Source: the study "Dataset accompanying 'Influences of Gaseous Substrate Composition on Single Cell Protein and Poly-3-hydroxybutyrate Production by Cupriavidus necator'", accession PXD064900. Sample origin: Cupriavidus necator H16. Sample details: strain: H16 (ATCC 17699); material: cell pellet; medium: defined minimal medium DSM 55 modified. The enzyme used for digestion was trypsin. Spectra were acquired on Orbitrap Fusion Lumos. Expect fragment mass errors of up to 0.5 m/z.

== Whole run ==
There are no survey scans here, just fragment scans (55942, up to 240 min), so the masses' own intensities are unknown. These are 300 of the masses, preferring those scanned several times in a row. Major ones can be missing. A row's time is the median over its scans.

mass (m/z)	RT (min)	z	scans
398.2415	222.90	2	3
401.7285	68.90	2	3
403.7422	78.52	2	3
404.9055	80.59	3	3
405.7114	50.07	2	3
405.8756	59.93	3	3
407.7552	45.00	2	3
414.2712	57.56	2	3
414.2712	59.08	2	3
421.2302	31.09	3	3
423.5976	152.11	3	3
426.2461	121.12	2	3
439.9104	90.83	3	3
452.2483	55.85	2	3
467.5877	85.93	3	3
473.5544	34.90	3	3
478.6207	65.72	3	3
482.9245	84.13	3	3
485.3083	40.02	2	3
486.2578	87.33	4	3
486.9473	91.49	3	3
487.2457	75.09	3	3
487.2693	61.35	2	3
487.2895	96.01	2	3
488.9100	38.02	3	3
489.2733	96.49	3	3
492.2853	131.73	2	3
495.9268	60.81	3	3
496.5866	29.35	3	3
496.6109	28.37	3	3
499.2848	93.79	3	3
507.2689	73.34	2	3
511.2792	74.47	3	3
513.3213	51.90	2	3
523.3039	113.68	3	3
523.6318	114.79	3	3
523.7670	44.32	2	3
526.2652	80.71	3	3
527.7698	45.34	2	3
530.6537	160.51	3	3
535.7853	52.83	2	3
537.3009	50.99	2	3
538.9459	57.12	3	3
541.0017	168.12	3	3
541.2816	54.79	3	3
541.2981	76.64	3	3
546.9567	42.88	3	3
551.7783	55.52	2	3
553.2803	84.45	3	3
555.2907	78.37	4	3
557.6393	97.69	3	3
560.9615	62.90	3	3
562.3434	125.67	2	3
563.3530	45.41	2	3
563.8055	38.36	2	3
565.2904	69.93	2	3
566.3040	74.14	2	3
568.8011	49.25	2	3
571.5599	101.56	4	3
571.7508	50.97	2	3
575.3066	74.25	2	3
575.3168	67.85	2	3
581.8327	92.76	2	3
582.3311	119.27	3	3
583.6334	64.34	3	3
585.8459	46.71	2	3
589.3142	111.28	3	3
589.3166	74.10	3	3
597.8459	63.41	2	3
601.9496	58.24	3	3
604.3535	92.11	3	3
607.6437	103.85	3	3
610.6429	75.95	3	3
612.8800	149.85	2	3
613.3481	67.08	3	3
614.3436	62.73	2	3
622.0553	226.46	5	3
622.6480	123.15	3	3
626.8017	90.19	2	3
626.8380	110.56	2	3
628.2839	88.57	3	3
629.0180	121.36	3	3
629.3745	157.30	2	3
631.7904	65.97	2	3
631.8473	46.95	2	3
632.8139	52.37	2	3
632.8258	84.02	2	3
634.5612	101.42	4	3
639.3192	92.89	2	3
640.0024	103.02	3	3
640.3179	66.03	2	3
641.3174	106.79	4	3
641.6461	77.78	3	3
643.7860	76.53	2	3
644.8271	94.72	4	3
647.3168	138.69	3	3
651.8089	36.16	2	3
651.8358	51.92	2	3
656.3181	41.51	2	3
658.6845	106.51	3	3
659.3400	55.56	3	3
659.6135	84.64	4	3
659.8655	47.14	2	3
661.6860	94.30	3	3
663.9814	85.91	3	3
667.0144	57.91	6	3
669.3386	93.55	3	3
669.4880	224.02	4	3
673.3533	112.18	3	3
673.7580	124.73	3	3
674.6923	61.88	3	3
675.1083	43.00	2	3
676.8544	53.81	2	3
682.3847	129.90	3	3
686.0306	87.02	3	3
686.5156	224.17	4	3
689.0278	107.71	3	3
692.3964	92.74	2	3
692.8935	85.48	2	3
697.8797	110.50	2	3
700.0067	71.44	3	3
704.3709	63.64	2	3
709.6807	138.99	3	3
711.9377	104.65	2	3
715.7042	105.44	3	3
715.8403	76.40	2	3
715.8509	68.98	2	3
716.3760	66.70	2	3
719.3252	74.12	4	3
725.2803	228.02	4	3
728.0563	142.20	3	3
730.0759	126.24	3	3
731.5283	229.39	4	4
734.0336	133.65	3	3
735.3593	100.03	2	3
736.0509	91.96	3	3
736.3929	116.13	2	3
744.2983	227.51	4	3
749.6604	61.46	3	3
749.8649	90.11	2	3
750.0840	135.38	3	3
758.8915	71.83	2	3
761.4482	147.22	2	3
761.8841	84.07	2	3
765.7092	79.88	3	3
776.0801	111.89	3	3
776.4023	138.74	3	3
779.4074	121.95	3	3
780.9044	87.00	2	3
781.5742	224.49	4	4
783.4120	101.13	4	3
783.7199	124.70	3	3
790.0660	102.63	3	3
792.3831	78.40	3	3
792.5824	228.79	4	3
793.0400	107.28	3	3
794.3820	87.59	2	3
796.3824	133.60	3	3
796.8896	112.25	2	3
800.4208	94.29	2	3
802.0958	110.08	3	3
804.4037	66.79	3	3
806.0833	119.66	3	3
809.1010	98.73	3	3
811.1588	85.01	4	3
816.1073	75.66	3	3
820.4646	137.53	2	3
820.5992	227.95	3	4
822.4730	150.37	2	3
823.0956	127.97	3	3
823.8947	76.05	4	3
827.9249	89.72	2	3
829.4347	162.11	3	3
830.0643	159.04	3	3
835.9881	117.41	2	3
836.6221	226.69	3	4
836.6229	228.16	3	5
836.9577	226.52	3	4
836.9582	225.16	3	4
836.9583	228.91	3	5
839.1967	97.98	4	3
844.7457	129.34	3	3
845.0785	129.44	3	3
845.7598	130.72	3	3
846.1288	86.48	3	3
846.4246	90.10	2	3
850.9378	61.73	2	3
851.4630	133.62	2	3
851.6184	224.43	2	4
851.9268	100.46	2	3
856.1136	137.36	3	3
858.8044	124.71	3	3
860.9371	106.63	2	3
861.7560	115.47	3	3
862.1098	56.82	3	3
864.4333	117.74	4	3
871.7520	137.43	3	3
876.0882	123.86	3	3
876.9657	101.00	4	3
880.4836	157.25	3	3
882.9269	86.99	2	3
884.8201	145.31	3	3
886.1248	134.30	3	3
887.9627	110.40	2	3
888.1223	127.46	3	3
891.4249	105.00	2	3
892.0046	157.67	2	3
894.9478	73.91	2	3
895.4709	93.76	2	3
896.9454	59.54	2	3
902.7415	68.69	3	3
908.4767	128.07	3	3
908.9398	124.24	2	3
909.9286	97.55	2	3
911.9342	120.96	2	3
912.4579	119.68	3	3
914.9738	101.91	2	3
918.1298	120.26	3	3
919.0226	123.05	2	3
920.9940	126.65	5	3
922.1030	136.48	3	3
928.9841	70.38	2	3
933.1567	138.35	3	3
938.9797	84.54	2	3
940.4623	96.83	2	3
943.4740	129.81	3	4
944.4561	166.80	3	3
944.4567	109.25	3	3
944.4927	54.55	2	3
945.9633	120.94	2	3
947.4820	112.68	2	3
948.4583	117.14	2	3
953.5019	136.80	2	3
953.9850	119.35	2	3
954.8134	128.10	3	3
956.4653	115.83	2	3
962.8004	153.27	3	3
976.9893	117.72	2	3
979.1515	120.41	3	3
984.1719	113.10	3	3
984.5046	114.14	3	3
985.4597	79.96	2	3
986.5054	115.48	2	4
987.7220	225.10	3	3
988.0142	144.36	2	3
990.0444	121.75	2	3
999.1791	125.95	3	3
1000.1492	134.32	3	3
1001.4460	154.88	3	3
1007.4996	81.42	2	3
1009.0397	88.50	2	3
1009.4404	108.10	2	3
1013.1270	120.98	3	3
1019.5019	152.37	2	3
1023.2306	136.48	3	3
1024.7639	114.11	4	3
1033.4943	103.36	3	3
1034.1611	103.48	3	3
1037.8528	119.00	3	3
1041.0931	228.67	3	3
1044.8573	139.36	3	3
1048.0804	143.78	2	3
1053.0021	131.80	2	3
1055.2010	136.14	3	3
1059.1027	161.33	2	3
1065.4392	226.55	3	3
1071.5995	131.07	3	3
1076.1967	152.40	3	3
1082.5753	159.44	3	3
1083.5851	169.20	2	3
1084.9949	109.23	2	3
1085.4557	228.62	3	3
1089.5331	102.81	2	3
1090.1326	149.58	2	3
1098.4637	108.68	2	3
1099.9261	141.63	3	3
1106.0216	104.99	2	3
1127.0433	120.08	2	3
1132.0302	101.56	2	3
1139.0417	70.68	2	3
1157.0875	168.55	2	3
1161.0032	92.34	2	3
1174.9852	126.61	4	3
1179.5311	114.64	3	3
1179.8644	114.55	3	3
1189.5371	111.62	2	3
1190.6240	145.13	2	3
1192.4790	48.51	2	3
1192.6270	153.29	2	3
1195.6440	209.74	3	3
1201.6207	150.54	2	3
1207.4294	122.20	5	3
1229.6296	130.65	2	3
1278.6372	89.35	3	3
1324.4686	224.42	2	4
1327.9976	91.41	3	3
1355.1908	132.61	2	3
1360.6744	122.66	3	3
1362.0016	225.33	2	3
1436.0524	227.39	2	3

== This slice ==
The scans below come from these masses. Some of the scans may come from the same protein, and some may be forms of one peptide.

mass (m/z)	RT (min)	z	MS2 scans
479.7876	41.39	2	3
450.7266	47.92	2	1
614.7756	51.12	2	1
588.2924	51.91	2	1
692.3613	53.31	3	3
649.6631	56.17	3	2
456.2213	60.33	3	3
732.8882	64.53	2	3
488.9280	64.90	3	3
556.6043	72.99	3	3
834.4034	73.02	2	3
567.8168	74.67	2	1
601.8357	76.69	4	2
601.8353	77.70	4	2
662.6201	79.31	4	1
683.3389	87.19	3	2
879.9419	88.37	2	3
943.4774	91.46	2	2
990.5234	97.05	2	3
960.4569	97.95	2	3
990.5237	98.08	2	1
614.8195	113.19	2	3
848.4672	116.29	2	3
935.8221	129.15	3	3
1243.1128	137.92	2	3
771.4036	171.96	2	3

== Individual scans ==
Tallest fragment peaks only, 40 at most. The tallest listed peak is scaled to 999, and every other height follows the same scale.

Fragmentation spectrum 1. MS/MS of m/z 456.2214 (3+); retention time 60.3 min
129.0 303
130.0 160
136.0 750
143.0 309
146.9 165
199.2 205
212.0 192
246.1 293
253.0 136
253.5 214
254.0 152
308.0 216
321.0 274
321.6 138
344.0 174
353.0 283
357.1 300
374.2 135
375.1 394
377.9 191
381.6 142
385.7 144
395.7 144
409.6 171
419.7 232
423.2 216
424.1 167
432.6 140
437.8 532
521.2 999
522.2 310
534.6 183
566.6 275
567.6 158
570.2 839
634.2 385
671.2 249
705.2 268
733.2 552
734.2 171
What it could be:
  GIHDM[Oxidation]YLM[Oxidation]QVK (confidence 99%)
Source protein: ABC transporter substrate-binding protein (H16_A3660, Q0K5K4)
Peak annotations: 129.0 (y1-H2O+), 136.0 (imm(Y)), 143.0 (a2+), 146.9 (y1+), 212.0 (b4++), 246.1 (y2+), 308.0 (b3+), 357.1 (y3-NH3+), 374.2 (y3+), 423.2 (b4+), 521.2 (y4+), 522.2 (y4+ iso1), 570.2 (b5+), 634.2 (y5+), 733.2 (b6+), 734.2 (b6+ iso1)

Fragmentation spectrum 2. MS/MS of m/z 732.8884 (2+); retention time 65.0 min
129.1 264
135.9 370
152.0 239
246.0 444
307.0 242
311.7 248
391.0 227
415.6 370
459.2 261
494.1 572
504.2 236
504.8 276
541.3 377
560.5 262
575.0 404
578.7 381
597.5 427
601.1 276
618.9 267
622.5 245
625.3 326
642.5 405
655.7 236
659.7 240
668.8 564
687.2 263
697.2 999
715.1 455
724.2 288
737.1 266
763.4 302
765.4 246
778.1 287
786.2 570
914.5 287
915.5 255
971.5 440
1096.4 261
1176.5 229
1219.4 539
What it could be:
  AGSYDGKVLDAAAVK (confidence 99%)
Source protein: Large ribosomal subunit protein uL10 (rplJ, Q0K604)
Peak annotations: 129.1 (b2+ or y1-H2O+), 135.9 (imm(Y)), 246.0 (y2+), 459.2 (y5+), 494.1 (b5+), 625.3 (y12++), 659.7 (b14++ or y13-H2O++), 668.8 (y13++), 687.2 (y7+), 697.2 (y14++), 778.1 (b8+), 786.2 (y8+), 914.5 (y9+), 971.5 (y10+), 1219.4 (b13+)

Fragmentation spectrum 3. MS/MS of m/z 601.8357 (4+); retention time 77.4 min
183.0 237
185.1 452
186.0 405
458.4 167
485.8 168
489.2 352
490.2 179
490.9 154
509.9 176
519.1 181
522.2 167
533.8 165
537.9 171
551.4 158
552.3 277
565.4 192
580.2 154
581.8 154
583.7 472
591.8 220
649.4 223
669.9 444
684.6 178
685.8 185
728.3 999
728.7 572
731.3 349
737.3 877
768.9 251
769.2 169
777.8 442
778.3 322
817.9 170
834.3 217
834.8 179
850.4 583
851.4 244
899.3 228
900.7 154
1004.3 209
What it could be:
  VLGKPIEIVSADHQNKADIAASK (confidence 99%)
Source protein: ABC transporter substrate-binding protein (H16_A3660, Q0K5K4)
Peak annotations: 185.1 (a2+), 489.2 (y5+), 519.1 (y15+++ or b10++), 591.8 (y11++), 649.4 (y12++), 669.9 (y19+++), 684.6 (y13++), 728.3 (y14++), 731.3 (y21+++), 737.3 (b7+), 768.9 (y15-H2O++ or y22+++), 777.8 (y15++), 834.3 (y16++), 850.4 (b8+), 851.4 (b8+ iso1), 899.3 (y17++ or y9-H2O+), 900.7 (b17++), 1004.3 (y19++)

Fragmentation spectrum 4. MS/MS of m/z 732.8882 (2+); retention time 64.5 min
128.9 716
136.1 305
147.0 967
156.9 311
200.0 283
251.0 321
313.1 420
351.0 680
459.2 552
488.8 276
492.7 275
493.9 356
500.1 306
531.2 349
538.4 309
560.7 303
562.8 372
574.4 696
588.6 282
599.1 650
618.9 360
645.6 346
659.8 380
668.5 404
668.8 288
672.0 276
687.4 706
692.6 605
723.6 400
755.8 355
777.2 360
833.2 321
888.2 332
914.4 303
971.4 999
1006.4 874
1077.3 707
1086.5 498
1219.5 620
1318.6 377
The same precursor as scan 2. Shared peaks include that scan's b13+, y5+, y7+, y9+, y10+ and y13++.
What it could be:
  AGSYDGKVLDAAAVK (confidence 99%)
Source protein: Large ribosomal subunit protein uL10 (rplJ, Q0K604)
Peak annotations: 128.9 (b2+), 136.1 (imm(Y)), 147.0 (y1+), 351.0 (a4+), 459.2 (y5+), 659.8 (b14++ or y13-H2O++), 668.8 (y13++), 687.4 (y7+), 723.6 (precursor-H2O++), 914.4 (y9+), 971.4 (y10+), 1006.4 (b10+), 1077.3 (b11+), 1086.5 (y11+), 1219.5 (b13+), 1318.6 (b14+)

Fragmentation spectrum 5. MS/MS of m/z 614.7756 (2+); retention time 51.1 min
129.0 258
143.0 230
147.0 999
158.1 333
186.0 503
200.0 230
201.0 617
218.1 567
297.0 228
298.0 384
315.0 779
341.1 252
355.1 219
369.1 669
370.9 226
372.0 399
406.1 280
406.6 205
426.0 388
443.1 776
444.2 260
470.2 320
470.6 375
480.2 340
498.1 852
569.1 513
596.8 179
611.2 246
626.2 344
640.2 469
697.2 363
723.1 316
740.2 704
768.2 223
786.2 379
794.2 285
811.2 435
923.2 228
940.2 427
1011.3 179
What it could be:
  NAEGAPAEAEAAGA (confidence 99%)
Source protein: Large ribosomal subunit protein uL10 (rplJ, Q0K604)
Peak annotations: 129.0 (y2-H2O+), 147.0 (y2+), 158.1 (a2+), 186.0 (b2+), 200.0 (y3-H2O+), 218.1 (y3+), 297.0 (b3-H2O+), 298.0 (b3-NH3+), 315.0 (b3+), 355.1 (b4-NH3+), 372.0 (b4+), 426.0 (b5-NH3+), 443.1 (b5+), 444.2 (b5+ iso1), 611.2 (b7+), 740.2 (b8+), 768.2 (y9-H2O+), 786.2 (y9+), 794.2 (b9-NH3+), 811.2 (b9+), 923.2 (b10-NH3+), 940.2 (b10+), 1011.3 (b11+)

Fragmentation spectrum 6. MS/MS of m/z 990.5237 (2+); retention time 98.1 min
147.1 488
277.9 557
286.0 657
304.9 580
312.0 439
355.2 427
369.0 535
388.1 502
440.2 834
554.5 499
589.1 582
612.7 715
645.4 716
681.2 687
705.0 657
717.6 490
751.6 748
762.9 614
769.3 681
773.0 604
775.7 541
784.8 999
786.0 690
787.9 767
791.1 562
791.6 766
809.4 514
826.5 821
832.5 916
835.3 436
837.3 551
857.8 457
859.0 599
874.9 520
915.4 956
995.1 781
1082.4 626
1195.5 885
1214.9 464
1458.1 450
What it could be:
  LLAALAAKNAEGAPAEAEAAGA (confidence 60%)
Source protein: Large ribosomal subunit protein uL10 (rplJ, Q0K604), if the peptide is right
Peak annotations: 147.1 (y2+), 369.0 (b4+)

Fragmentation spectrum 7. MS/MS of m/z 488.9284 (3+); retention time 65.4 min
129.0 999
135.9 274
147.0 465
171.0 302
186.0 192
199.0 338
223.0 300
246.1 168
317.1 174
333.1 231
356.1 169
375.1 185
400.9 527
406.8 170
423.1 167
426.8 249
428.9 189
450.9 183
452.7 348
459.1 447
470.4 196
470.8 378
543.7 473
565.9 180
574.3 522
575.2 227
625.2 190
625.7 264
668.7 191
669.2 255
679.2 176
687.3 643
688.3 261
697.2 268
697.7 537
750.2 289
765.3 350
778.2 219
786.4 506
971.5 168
The same neutral mass as scan 2, at another charge and at about the same time. Shared peaks include scan 2's b8+, y2+, y5+, y7+, y8+, y10+, y12++ and y13++.
What it could be:
  AGSYDGKVLDAAAVK (confidence 99%)
Source protein: Large ribosomal subunit protein uL10 (rplJ, Q0K604)
Peak annotations: 129.0 (b2+), 135.9 (imm(Y)), 147.0 (y1+), 246.1 (y2+), 317.1 (y3+), 459.1 (y5+), 543.7 (y11++), 565.9 (b12-H2O++), 574.3 (y6+), 575.2 (y6+ iso1), 625.7 (y12++), 668.7 (y13++), 679.2 (b7+), 687.3 (y7+), 688.3 (y7+ iso1), 697.7 (y14++), 778.2 (b8+), 786.4 (y8+), 971.5 (y10+)

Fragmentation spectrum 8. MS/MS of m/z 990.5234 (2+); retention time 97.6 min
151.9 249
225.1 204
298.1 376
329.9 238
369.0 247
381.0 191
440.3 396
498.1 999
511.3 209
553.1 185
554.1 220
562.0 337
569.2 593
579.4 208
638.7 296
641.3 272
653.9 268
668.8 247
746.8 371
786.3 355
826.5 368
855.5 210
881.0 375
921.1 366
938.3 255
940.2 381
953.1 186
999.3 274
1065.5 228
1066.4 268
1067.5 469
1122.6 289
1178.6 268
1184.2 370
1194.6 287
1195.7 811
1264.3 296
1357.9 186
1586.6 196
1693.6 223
Compared with scan 5, this peptide measures about 751.50 Da heavier. Shared peaks include that scan's y9+. Shifted by that mass: scan 5's b3+ to 1066.4 (b11+ here), b5+ to 1194.6 (b13+ here).
What it could be:
  LLAALAAKNAEGAPAEAEAAGA (confidence 90%)
Source protein: Large ribosomal subunit protein uL10 (rplJ, Q0K604)
Peak annotations: 298.1 (b3+), 369.0 (b4+), 553.1 (b6+), 746.8 (b16++), 786.3 (y9+), 1066.4 (b11+), 1194.6 (b13+)

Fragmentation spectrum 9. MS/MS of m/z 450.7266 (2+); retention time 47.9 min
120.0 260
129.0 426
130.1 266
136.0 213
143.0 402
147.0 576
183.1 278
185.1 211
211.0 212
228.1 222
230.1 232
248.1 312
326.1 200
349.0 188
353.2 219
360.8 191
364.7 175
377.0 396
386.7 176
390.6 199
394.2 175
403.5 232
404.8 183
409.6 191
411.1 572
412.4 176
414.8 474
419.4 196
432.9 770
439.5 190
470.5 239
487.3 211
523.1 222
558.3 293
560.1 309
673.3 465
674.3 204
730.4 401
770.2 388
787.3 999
What it could be:
  INDFYTK (confidence 99%)
Source protein: ABC transporter substrate-binding protein (H16_A3660, Q0K5K4)
Peak annotations: 120.0 (imm(F)), 129.0 (y1-H2O+), 136.0 (imm(Y)), 147.0 (y1+), 211.0 (b2-NH3+), 228.1 (b2+), 230.1 (y2-H2O+), 248.1 (y2+), 326.1 (b3-NH3+), 394.2 (y6++ or y3-NH3+), 411.1 (y3+), 558.3 (y4+), 673.3 (y5+), 674.3 (y5+ iso1), 787.3 (y6+)

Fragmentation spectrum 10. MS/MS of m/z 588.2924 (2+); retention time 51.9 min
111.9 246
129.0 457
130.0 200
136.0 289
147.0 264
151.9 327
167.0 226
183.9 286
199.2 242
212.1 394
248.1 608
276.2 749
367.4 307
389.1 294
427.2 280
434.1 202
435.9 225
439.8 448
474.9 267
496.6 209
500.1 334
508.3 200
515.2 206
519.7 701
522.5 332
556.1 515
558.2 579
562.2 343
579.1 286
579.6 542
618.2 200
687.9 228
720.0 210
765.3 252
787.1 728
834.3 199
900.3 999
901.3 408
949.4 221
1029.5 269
Compared with scan 9, this peptide measures about 275.13 Da heavier. The peaks in common include that scan's y1+, y4+ and y6+.
What it could be:
  M[Oxidation]KINDFYTK (confidence 99%)
Source protein: ABC transporter substrate-binding protein (H16_A3660, Q0K5K4)
Peak annotations: 129.0 (y1-H2O+), 136.0 (imm(Y)), 147.0 (y1+), 248.1 (y2+ or a2+), 276.2 (b2+), 389.1 (b3+), 515.2 (b8++ or y8++), 558.2 (y4+), 579.6 (precursor-H2O++), 618.2 (b5+), 765.3 (b6+), 787.1 (y6+), 900.3 (y7+), 901.3 (y7+ iso1), 1029.5 (b8+)

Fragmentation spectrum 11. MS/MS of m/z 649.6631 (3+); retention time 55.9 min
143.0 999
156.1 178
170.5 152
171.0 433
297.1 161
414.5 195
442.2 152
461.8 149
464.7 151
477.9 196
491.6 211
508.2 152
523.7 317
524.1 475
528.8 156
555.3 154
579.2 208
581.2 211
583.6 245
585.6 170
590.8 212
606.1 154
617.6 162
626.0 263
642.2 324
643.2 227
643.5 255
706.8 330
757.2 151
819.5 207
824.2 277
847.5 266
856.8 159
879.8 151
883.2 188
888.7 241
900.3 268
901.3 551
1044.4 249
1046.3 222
What it could be:
  AVEAAKTDDPDKVM[Oxidation]AELK (confidence 90%)
Source protein: ABC transporter substrate-binding protein (H16_A3660, Q0K5K4)
Peak annotations: 143.0 (a2+), 171.0 (b2+), 414.5 (b12+++), 524.1 (y9++), 581.2 (y10++), 626.0 (y17+++), 824.2 (y15++), 888.7 (y16++), 901.3 (b9+ or b17++), 1046.3 (y9+)

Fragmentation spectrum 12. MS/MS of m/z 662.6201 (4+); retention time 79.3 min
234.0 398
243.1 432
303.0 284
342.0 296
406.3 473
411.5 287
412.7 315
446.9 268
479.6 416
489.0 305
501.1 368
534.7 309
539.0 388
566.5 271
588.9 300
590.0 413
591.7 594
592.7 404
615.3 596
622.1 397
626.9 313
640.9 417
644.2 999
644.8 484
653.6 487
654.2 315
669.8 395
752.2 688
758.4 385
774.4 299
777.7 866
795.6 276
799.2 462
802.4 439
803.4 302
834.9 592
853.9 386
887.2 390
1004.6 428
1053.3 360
What it could be:
  GGKVLGKPIEIVSADHQNKADIAASK isolated at M+1 (confidence 70%)
Source protein: ABC transporter substrate-binding protein (H16_A3660, Q0K5K4), if the peptide is right
Peak annotations: 234.0 (y2+), 243.1 (b3+), 303.0 (y6++), 342.0 (b4+), 489.0 (y5+ or b15+++), 534.7 (b16+++), 669.8 (y19+++), 777.7 (y15++), 802.4 (y23+++), 834.9 (y16++)

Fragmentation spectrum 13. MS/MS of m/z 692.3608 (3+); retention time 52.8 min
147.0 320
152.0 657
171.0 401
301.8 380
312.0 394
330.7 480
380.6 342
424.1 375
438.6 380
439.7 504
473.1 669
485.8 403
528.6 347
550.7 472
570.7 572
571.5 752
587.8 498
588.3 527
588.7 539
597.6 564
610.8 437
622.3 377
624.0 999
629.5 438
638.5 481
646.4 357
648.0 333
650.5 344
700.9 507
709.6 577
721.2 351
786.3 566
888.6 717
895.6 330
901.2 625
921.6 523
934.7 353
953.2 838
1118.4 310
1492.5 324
Relative to scan 11, the neutral mass is about 128.09 Da heavier. The peaks in common include scan 11's b2+. Moved by the same mass, divided by the ion's charge: that scan's y9++ to 587.8 (y10++ here), y15++ to 888.6 (y16++ here), y16++ to 953.2 (y17++ here).
What it could be:
  AVEAAKTDDPDKVM[Oxidation]AELKK (confidence 90%)
Source protein: ABC transporter substrate-binding protein (H16_A3660, Q0K5K4)
Peak annotations: 147.0 (y1+), 171.0 (b2+), 424.1 (b5-H2O+), 587.8 (y10++), 588.3 (y5+), 786.3 (b8+), 888.6 (y16++), 901.2 (b9+ or b17++), 953.2 (y17++)

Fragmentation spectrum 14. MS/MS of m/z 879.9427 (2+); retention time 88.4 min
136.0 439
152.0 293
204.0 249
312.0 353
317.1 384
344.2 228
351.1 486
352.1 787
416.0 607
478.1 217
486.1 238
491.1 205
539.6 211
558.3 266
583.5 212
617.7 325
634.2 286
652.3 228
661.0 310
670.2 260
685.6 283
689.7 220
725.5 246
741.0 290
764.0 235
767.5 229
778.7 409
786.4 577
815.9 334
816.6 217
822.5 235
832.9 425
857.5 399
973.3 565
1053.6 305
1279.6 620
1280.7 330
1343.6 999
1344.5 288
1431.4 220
What it could be:
  GGPGM[Oxidation]PEM[Oxidation]LAPTSAIIGK (confidence 90%)
Source protein: Dihydroxy-acid dehydratase (ilvD, Q0K7F8)
Peak annotations: 204.0 (y2+), 317.1 (y3+), 416.0 (b5+), 486.1 (y10++), 786.4 (y8+), 857.5 (y9+), 973.3 (b10+), 1343.6 (y13+), 1344.5 (y13+ iso1)

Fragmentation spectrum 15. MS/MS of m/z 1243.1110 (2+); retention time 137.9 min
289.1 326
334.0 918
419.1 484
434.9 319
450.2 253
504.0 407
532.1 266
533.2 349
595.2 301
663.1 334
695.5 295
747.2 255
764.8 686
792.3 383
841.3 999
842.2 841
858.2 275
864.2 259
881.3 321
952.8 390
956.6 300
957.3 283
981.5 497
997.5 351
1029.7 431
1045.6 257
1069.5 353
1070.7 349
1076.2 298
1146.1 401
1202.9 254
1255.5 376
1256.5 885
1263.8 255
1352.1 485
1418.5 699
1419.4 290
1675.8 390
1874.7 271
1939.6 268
What it could be:
  IGYITDM[Oxidation]SGLYADIDGPGGLEAIK (confidence 90%)
Source protein: ABC transporter substrate-binding protein (H16_A3660, Q0K5K4)
Peak annotations: 334.0 (b3+), 419.1 (a4+), 663.1 (b6+), 792.3 (b7-H2O+), 841.3 (y9+), 1069.5 (y11+), 1076.2 (y21++), 1255.5 (y13+), 1418.5 (y14+), 1419.4 (y14+ iso1), 1675.8 (y17+)

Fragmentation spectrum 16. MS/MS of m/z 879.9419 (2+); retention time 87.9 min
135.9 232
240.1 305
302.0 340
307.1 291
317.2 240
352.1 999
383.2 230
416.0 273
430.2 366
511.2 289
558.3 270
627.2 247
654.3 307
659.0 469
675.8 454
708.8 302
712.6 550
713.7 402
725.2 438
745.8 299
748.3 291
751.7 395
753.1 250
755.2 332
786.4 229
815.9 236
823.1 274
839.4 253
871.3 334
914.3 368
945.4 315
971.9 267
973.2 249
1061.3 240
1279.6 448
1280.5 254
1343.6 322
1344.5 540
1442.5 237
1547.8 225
Same precursor as scan 14. Recurring here: that scan's b5+, b10+, y3+, y8+ and y13+.
What it could be:
  GGPGM[Oxidation]PEM[Oxidation]LAPTSAIIGK (confidence 90%)
Source protein: Dihydroxy-acid dehydratase (ilvD, Q0K7F8)
Peak annotations: 317.2 (y3+), 416.0 (b5+), 430.2 (y4+), 745.8 (y14++), 786.4 (y8+), 823.1 (y16++), 839.4 (y9-H2O+), 871.3 (precursor-H2O++), 973.2 (b10+), 1343.6 (y13+), 1442.5 (b15+), 1547.8 (y15+)

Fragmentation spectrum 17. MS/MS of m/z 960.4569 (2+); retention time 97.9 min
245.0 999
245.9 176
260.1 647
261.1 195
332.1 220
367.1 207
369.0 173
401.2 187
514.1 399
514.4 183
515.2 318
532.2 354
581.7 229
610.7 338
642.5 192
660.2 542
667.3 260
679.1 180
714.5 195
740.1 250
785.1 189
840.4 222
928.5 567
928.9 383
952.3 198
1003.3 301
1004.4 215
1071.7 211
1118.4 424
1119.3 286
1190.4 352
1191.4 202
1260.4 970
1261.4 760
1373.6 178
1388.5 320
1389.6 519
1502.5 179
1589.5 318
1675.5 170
What it could be:
  M[Oxidation]PSSLQAADYSAASTYLK (confidence 90%)
Source protein: ABC transporter substrate-binding protein (H16_A3660, Q0K5K4)
Peak annotations: 245.0 (b2+), 260.1 (y2+), 332.1 (b3+), 401.2 (b4-H2O+), 514.1 (b5-H2O+), 532.2 (b5+), 660.2 (b6+), 785.1 (b8-NH3+), 840.4 (y8+), 952.3 (precursor-NH3++), 1003.3 (y9+), 1004.4 (y9+ iso1), 1118.4 (y10+), 1119.3 (y10+ iso1), 1260.4 (y12+), 1261.4 (y12+ iso1), 1388.5 (y13+), 1675.5 (y16+)

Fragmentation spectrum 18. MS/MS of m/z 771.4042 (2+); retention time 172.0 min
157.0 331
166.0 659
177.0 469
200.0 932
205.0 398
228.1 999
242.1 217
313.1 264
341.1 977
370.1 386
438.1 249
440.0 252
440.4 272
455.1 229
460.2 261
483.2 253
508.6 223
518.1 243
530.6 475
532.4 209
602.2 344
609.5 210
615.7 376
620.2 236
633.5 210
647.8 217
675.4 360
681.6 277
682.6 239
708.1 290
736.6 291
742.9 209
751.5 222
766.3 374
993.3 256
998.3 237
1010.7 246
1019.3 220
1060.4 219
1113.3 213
What it could be:
  NLLVSYSPNALGFF (confidence 99%)
Source protein: Acetaldehyde dehydrogenase 2 (acoD, P46368)
Peak annotations: 166.0 (y1+), 200.0 (a2+), 228.1 (b2+), 313.1 (y2+), 341.1 (b3+), 370.1 (y3+), 440.4 (b4+), 483.2 (y4+), 998.3 (y9-NH3+)

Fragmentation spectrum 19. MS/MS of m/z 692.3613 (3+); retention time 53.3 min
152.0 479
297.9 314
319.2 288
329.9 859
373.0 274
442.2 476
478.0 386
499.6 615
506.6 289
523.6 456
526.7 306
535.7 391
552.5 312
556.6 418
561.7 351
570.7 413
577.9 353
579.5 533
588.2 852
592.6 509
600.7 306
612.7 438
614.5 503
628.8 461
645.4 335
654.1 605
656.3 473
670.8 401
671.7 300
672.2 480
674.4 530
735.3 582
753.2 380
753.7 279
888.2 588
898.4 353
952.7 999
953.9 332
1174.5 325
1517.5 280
Compared with scan 11, the neutral mass is about 128.09 Da heavier. Moved by the same mass, divided by the ion's charge: that scan's y9+ to 1174.5 (y10+ here), y10++ to 645.4 (y11++ here), y15++ to 888.2 (y16++ here).
What it could be:
  AVEAAKTDDPDKVM[Oxidation]AELKK (confidence 99%)
Source protein: ABC transporter substrate-binding protein (H16_A3660, Q0K5K4)
Peak annotations: 442.2 (b5+), 499.6 (b10++), 588.2 (y5+ or y10++), 592.6 (y16+++), 645.4 (y11++), 670.8 (b13++), 735.3 (y6+), 753.2 (y13++), 888.2 (y16++), 1174.5 (y10+)

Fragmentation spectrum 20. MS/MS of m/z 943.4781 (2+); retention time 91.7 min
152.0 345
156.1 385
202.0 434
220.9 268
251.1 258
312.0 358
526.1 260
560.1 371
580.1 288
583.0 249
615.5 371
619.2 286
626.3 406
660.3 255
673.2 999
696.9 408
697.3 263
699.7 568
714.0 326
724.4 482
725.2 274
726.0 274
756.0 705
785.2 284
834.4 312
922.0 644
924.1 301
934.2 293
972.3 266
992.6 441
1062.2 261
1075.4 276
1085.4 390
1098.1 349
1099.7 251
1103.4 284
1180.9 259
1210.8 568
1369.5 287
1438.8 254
What it could be:
  VTEAGTLELEAVPGGSAER (confidence 60%)
Source protein: Molecular chaperone (CNECB9_670016, A0A1K0IRG0), if the peptide is right
Peak annotations: 673.2 (y7+), 934.2 (precursor-H2O++), 972.3 (y10+), 1085.4 (y11+)

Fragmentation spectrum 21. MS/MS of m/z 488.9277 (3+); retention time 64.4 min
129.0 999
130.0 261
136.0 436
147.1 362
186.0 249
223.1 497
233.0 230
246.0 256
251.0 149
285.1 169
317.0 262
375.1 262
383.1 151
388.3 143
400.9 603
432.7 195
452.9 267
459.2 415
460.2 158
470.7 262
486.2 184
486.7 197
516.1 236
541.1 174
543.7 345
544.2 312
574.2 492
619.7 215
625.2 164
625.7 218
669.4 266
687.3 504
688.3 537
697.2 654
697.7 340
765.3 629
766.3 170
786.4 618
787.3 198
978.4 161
Same neutral mass as scan 4, at another charge and at about the same time. Shared peaks include that scan's b2+, y1+, y5+ and y7+.
What it could be:
  AGSYDGKVLDAAAVK (confidence 99%)
Source protein: Large ribosomal subunit protein uL10 (rplJ, Q0K604)
Peak annotations: 129.0 (b2+), 136.0 (imm(Y)), 147.1 (y1+), 246.0 (y2+), 317.0 (y3+), 388.3 (y4+), 459.2 (y5+), 460.2 (y5+ iso1), 486.7 (y10++), 543.7 (y11++), 574.2 (y6+), 625.7 (y12++), 687.3 (y7+), 697.2 (y14++), 786.4 (y8+), 787.3 (y8+ iso1)

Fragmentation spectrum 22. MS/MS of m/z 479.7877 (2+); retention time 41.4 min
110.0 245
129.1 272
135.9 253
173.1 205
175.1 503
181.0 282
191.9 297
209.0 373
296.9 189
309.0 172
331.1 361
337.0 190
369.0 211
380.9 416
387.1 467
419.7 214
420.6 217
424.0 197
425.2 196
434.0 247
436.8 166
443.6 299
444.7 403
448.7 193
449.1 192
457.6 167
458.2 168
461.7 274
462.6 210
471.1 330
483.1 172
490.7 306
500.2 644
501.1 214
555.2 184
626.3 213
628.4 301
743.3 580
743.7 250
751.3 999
What it could be:
  TNDKLVLR (confidence 99%)
Source protein: Large ribosomal subunit protein uL10 (rplJ, Q0K604)
Peak annotations: 175.1 (y1+), 331.1 (b3+), 387.1 (y3+), 471.1 (precursor-H2O++), 500.2 (y4+), 501.1 (y4+ iso1), 555.2 (b5-NH3+), 628.4 (y5+), 743.3 (y6+)

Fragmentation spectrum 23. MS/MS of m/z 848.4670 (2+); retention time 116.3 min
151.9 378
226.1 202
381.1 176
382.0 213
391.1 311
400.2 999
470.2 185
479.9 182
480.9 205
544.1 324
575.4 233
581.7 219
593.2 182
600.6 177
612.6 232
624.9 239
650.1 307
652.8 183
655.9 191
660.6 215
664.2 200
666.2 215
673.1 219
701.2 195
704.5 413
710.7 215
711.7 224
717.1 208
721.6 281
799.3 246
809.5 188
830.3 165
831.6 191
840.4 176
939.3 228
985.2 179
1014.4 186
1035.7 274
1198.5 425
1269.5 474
What it could be:
  GSGPGAAIAAELTTVPVGK (confidence 90%)
Source protein: 1-deoxy-D-xylulose-5-phosphate synthase (dxs, Q0K860)
Peak annotations: 382.0 (y4-H2O+), 400.2 (y4+), 470.2 (a7+), 593.2 (b8-H2O+), 664.2 (b9-H2O+), 701.2 (y7+), 1014.4 (y10+), 1198.5 (y12+), 1269.5 (y13+)

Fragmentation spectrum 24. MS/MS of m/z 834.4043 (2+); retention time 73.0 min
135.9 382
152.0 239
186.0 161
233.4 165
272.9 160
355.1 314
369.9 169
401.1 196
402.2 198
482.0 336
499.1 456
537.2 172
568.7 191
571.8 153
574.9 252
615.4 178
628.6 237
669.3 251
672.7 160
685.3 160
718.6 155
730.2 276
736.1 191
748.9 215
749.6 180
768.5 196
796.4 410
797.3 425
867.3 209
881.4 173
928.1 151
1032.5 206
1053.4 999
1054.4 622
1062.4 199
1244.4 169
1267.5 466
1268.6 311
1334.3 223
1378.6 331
What it could be:
  SGQQDVDAALDAAHAAK (confidence 90%)
Source protein: Acetaldehyde dehydrogenase 2 (acoD, P46368)
Peak annotations: 272.9 (b3+), 401.1 (b4+), 499.1 (b5-NH3+), 615.4 (b6+), 730.2 (b7+), 796.4 (y8+), 867.3 (y9+), 1053.4 (y11+), 1054.4 (y11+ iso1), 1267.5 (y13+), 1268.6 (y13+ iso1), 1378.6 (y14-NH3+)

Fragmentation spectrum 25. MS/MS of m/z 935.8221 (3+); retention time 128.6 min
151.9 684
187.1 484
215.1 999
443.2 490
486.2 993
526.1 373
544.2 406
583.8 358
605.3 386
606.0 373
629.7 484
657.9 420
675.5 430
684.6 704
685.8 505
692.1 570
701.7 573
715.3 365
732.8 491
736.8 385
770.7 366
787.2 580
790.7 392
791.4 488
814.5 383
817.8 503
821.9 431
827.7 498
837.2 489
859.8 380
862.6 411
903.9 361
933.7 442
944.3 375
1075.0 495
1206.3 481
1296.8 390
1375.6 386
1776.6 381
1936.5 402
What it could be:
  TLAEELENVPDTPRADQDVILPIEK (confidence 60%)
Source protein: Dihydroxy-acid dehydratase (ilvD, Q0K7F8), if the peptide is right
Peak annotations: 187.1 (a2+), 215.1 (b2+), 486.2 (y4+), 544.2 (b5+), 903.9 (y16++), 1075.0 (y19++)

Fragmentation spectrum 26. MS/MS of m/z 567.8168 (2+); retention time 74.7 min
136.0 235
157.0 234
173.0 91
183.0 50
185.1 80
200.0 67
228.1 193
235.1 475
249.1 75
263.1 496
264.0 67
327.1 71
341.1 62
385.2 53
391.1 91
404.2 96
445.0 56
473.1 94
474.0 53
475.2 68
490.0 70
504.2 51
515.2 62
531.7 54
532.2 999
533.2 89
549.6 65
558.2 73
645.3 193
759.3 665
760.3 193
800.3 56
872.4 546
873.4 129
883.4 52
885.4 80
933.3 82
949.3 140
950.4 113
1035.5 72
What it could be:
  VYINIGAGTAR (confidence 99%)
Source protein: ABC transporter substrate-binding protein (H16_A3660, Q0K5K4)
Peak annotations: 136.0 (imm(Y)), 157.0 (y1-H2O+), 228.1 (y2-H2O+), 235.1 (a2+), 263.1 (b2+), 404.2 (y4+), 473.1 (b4-NH3+), 475.2 (y5+), 515.2 (y6-NH3+), 532.2 (y6+), 533.2 (y6+ iso1), 645.3 (y7+), 759.3 (y8+), 760.3 (y8+ iso1), 872.4 (y9+), 873.4 (y9+ iso1), 1035.5 (y10+)

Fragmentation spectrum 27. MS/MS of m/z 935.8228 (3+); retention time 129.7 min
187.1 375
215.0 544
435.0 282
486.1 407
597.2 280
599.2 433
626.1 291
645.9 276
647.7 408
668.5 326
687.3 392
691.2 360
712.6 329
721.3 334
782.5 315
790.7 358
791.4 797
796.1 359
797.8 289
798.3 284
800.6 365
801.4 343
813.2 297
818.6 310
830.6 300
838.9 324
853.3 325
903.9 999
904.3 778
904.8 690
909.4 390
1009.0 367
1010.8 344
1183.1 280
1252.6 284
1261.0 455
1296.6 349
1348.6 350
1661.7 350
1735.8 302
What it could be:
  TLAEELENVPDTPRADQDVILPIEK (confidence 90%)
Source protein: Dihydroxy-acid dehydratase (ilvD, Q0K7F8)
Peak annotations: 187.1 (a2+), 215.0 (b2+), 486.1 (y4+), 599.2 (y5+), 647.7 (b12-H2O++), 712.6 (y6+), 798.3 (y14++), 818.6 (b15++), 903.9 (y16++), 1010.8 (y18++), 1252.6 (y22-NH3++), 1261.0 (y22++), 1296.6 (y23++)

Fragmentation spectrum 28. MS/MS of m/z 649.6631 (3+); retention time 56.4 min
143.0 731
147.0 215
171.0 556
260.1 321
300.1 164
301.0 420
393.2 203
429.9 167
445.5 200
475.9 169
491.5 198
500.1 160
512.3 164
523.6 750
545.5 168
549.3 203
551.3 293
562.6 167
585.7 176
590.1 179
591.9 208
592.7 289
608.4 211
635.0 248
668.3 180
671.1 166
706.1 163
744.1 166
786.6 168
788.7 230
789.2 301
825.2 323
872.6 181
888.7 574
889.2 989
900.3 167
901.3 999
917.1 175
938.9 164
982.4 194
Relative to scan 13, this peptide measures about 128.09 Da lighter. Recurring here: scan 13's b2+ and y1+. Shifted by that mass, divided by the ion's charge: that scan's y10++ to 523.6 (y9++ here), y17++ to 889.2 (y16++ here).
What it could be:
  AVEAAKTDDPDKVM[Oxidation]AELK (confidence 99%)
Source protein: ABC transporter substrate-binding protein (H16_A3660, Q0K5K4)
Peak annotations: 143.0 (a2+), 147.0 (y1+), 171.0 (b2+), 260.1 (y2+), 300.1 (b3+), 500.1 (b10++), 523.6 (y9++), 671.1 (b13++ or b7+), 706.1 (y6+), 789.2 (y14++), 889.2 (y16++), 901.3 (b9+ or b17++), 938.9 (y17++)

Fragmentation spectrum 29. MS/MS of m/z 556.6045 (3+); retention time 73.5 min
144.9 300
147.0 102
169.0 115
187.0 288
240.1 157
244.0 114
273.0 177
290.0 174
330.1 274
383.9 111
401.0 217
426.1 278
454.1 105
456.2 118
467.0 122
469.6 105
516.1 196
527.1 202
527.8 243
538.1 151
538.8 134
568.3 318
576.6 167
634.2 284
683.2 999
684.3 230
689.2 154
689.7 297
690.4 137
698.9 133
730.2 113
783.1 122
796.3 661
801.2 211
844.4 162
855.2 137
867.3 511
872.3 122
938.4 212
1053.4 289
The same neutral mass as scan 24, at another charge and at about the same time. The peaks in common include scan 24's b3+, b7+, y8+, y9+ and y11+.
What it could be:
  SGQQDVDAALDAAHAAK (confidence 99%)
Source protein: Acetaldehyde dehydrogenase 2 (acoD, P46368)
Peak annotations: 144.9 (b2+), 147.0 (y1+), 273.0 (b3+), 290.0 (y9+++), 401.0 (b4+ or b8++), 426.1 (y4+), 469.6 (y10++), 516.1 (b5+), 527.1 (y11++), 568.3 (y6+), 576.6 (y12++), 634.2 (y13++), 683.2 (y7+), 684.3 (y7+ iso1), 689.2 (y14-H2O++), 730.2 (b7+), 796.3 (y8+), 801.2 (b8+), 867.3 (y9+), 872.3 (b9+), 938.4 (y10+), 1053.4 (y11+)

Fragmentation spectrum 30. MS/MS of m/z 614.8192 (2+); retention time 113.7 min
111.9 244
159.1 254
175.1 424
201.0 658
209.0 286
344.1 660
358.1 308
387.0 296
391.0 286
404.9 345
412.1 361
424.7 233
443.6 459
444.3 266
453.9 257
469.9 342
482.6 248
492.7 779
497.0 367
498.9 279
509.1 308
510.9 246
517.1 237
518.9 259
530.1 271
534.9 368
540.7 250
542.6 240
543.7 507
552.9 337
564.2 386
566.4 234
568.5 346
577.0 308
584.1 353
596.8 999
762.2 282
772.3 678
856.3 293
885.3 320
What it could be:
  DIDLAHFIER (confidence 90%)
Source protein: Putative pterin-4-alpha-carbinolamine dehydratase (E6A55_18760, A0AAE6DHW3)
Peak annotations: 175.1 (y1+), 201.0 (a2+), 344.1 (b3+), 387.0 (y6++), 564.2 (y4+), 772.3 (y6+), 885.3 (y7+)

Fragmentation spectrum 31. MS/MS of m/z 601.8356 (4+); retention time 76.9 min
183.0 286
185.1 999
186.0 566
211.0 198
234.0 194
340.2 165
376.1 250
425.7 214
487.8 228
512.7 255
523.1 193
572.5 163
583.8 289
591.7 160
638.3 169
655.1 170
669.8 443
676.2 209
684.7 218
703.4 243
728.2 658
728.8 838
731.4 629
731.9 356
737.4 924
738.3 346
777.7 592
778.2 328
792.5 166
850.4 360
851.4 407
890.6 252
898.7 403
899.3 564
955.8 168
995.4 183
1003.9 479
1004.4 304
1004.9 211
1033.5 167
Same precursor as scan 3. The peaks in common include that scan's b8+, y11++, y13++, y14++, y15++, y19++, y19+++ and y21+++.
What it could be:
  VLGKPIEIVSADHQNKADIAASK (confidence 99%)
Source protein: ABC transporter substrate-binding protein (H16_A3660, Q0K5K4)
Peak annotations: 185.1 (a2+), 234.0 (y2+), 376.1 (y4+), 425.7 (b8++), 523.1 (y10++), 591.7 (y11++), 669.8 (y19+++), 684.7 (y13++), 728.8 (y14++), 731.4 (y21+++), 737.4 (b7+), 738.3 (b7+ iso1), 777.7 (y15++), 792.5 (b15-H2O++), 850.4 (b8+), 899.3 (y17++), 955.8 (y18++), 1003.9 (y19++)

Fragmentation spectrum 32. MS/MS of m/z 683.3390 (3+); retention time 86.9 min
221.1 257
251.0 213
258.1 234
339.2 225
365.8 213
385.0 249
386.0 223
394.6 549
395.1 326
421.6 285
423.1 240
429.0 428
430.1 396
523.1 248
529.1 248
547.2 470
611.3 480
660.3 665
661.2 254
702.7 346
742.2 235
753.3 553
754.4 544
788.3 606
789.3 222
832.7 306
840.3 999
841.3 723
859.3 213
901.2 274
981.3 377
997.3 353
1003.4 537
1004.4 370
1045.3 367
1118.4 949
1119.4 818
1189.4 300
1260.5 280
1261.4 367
Against scan 17, this peptide measures about 128.10 Da heavier. Shared peaks include that scan's y8+, y9+, y10+ and y12+. Shifted by that mass: scan 17's b5+ to 660.3 (b6+ here), b6+ to 788.3 (b7+ here).
What it could be:
  KM[Oxidation]PSSLQAADYSAASTYLK (confidence 99%)
Source protein: ABC transporter substrate-binding protein (H16_A3660, Q0K5K4)
Peak annotations: 258.1 (b2-H2O+), 394.6 (b7++), 423.1 (y3+), 523.1 (b10++), 529.1 (b5-H2O+), 547.2 (b5+), 611.3 (y5+), 660.3 (b6+), 661.2 (b6+ iso1), 742.2 (y14-H2O++), 753.3 (y7+), 788.3 (b7+), 789.3 (b7+ iso1), 840.3 (y8+), 859.3 (b8+), 1003.4 (y9+), 1004.4 (y9+ iso1), 1045.3 (b10+), 1118.4 (y10+), 1119.4 (y10+ iso1), 1189.4 (y11+), 1260.5 (y12+)

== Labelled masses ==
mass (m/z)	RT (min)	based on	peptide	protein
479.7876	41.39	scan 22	TNDKLVLR	rplJ
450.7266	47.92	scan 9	INDFYTK	ABC transporter substrate-binding protein (Q0K5K4)
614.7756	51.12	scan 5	NAEGAPAEAEAAGA	rplJ
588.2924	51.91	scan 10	M[Oxidation]KINDFYTK	ABC transporter substrate-binding protein (Q0K5K4)
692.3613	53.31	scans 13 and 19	AVEAAKTDDPDKVM[Oxidation]AELKK	ABC transporter substrate-binding protein (Q0K5K4)
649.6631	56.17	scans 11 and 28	AVEAAKTDDPDKVM[Oxidation]AELK	ABC transporter substrate-binding protein (Q0K5K4)
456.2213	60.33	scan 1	GIHDM[Oxidation]YLM[Oxidation]QVK	ABC transporter substrate-binding protein (Q0K5K4)
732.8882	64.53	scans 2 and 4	AGSYDGKVLDAAAVK	rplJ
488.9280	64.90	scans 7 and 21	AGSYDGKVLDAAAVK	rplJ
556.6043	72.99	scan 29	SGQQDVDAALDAAHAAK	acoD
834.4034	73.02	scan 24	SGQQDVDAALDAAHAAK	acoD
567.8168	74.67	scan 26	VYINIGAGTAR	ABC transporter substrate-binding protein (Q0K5K4)
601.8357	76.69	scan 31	VLGKPIEIVSADHQNKADIAASK	ABC transporter substrate-binding protein (Q0K5K4)
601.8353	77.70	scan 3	VLGKPIEIVSADHQNKADIAASK	ABC transporter substrate-binding protein (Q0K5K4)
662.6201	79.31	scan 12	GGKVLGKPIEIVSADHQNKADIAASK isolated at M+1 (uncertain)	ABC transporter substrate-binding protein (Q0K5K4), if the peptide is right
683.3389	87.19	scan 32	KM[Oxidation]PSSLQAADYSAASTYLK	ABC transporter substrate-binding protein (Q0K5K4)
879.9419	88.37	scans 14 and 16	GGPGM[Oxidation]PEM[Oxidation]LAPTSAIIGK	ilvD
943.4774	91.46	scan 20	VTEAGTLELEAVPGGSAER (uncertain)	Molecular chaperone (A0A1K0IRG0), if the peptide is right
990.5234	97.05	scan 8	LLAALAAKNAEGAPAEAEAAGA	rplJ
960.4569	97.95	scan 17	M[Oxidation]PSSLQAADYSAASTYLK	ABC transporter substrate-binding protein (Q0K5K4)
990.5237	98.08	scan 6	LLAALAAKNAEGAPAEAEAAGA (uncertain)	rplJ, if the peptide is right
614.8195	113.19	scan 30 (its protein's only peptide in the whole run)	DIDLAHFIER	Putative pterin-4-alpha-carbinolamine dehydratase (A0AAE6DHW3) (rests on one peptide)
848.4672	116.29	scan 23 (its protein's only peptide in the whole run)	GSGPGAAIAAELTTVPVGK	dxs (rests on one peptide)
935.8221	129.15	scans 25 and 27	TLAEELENVPDTPRADQDVILPIEK	ilvD
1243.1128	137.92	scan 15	IGYITDM[Oxidation]SGLYADIDGPGGLEAIK	ABC transporter substrate-binding protein (Q0K5K4)
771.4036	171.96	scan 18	NLLVSYSPNALGFF	acoD

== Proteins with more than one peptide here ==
- Scans 1, 3, 9, 10, 11, 13, 15, 17, 19, 26, 28, 31 and 32: 10 peptides of ABC transporter substrate-binding protein (H16_A3660, Q0K5K4). These scans cover residues 33-56, 66-88, 123-133, 300-346 and 355-365 of its 402 residues. Scan 12 may belong here too.
- Scans 2, 4, 5, 7, 8, 21 and 22: 4 peptides of Large ribosomal subunit protein uL10 (rplJ, Q0K604). These scans cover residues 101-123 and 152-173 of its 173 residues. Scan 6 may belong here too.
- Scans 14, 16 and 27: 2 peptides of Dihydroxy-acid dehydratase (ilvD, Q0K7F8). These scans cover residues 348-372 and 441-458 of its 557 residues. Scan 25 may belong here too.
- Scans 18, 24 and 29: 2 peptides of Acetaldehyde dehydrogenase 2 (acoD, P46368). These scans cover residues 53-69 and 493-506 of its 506 residues.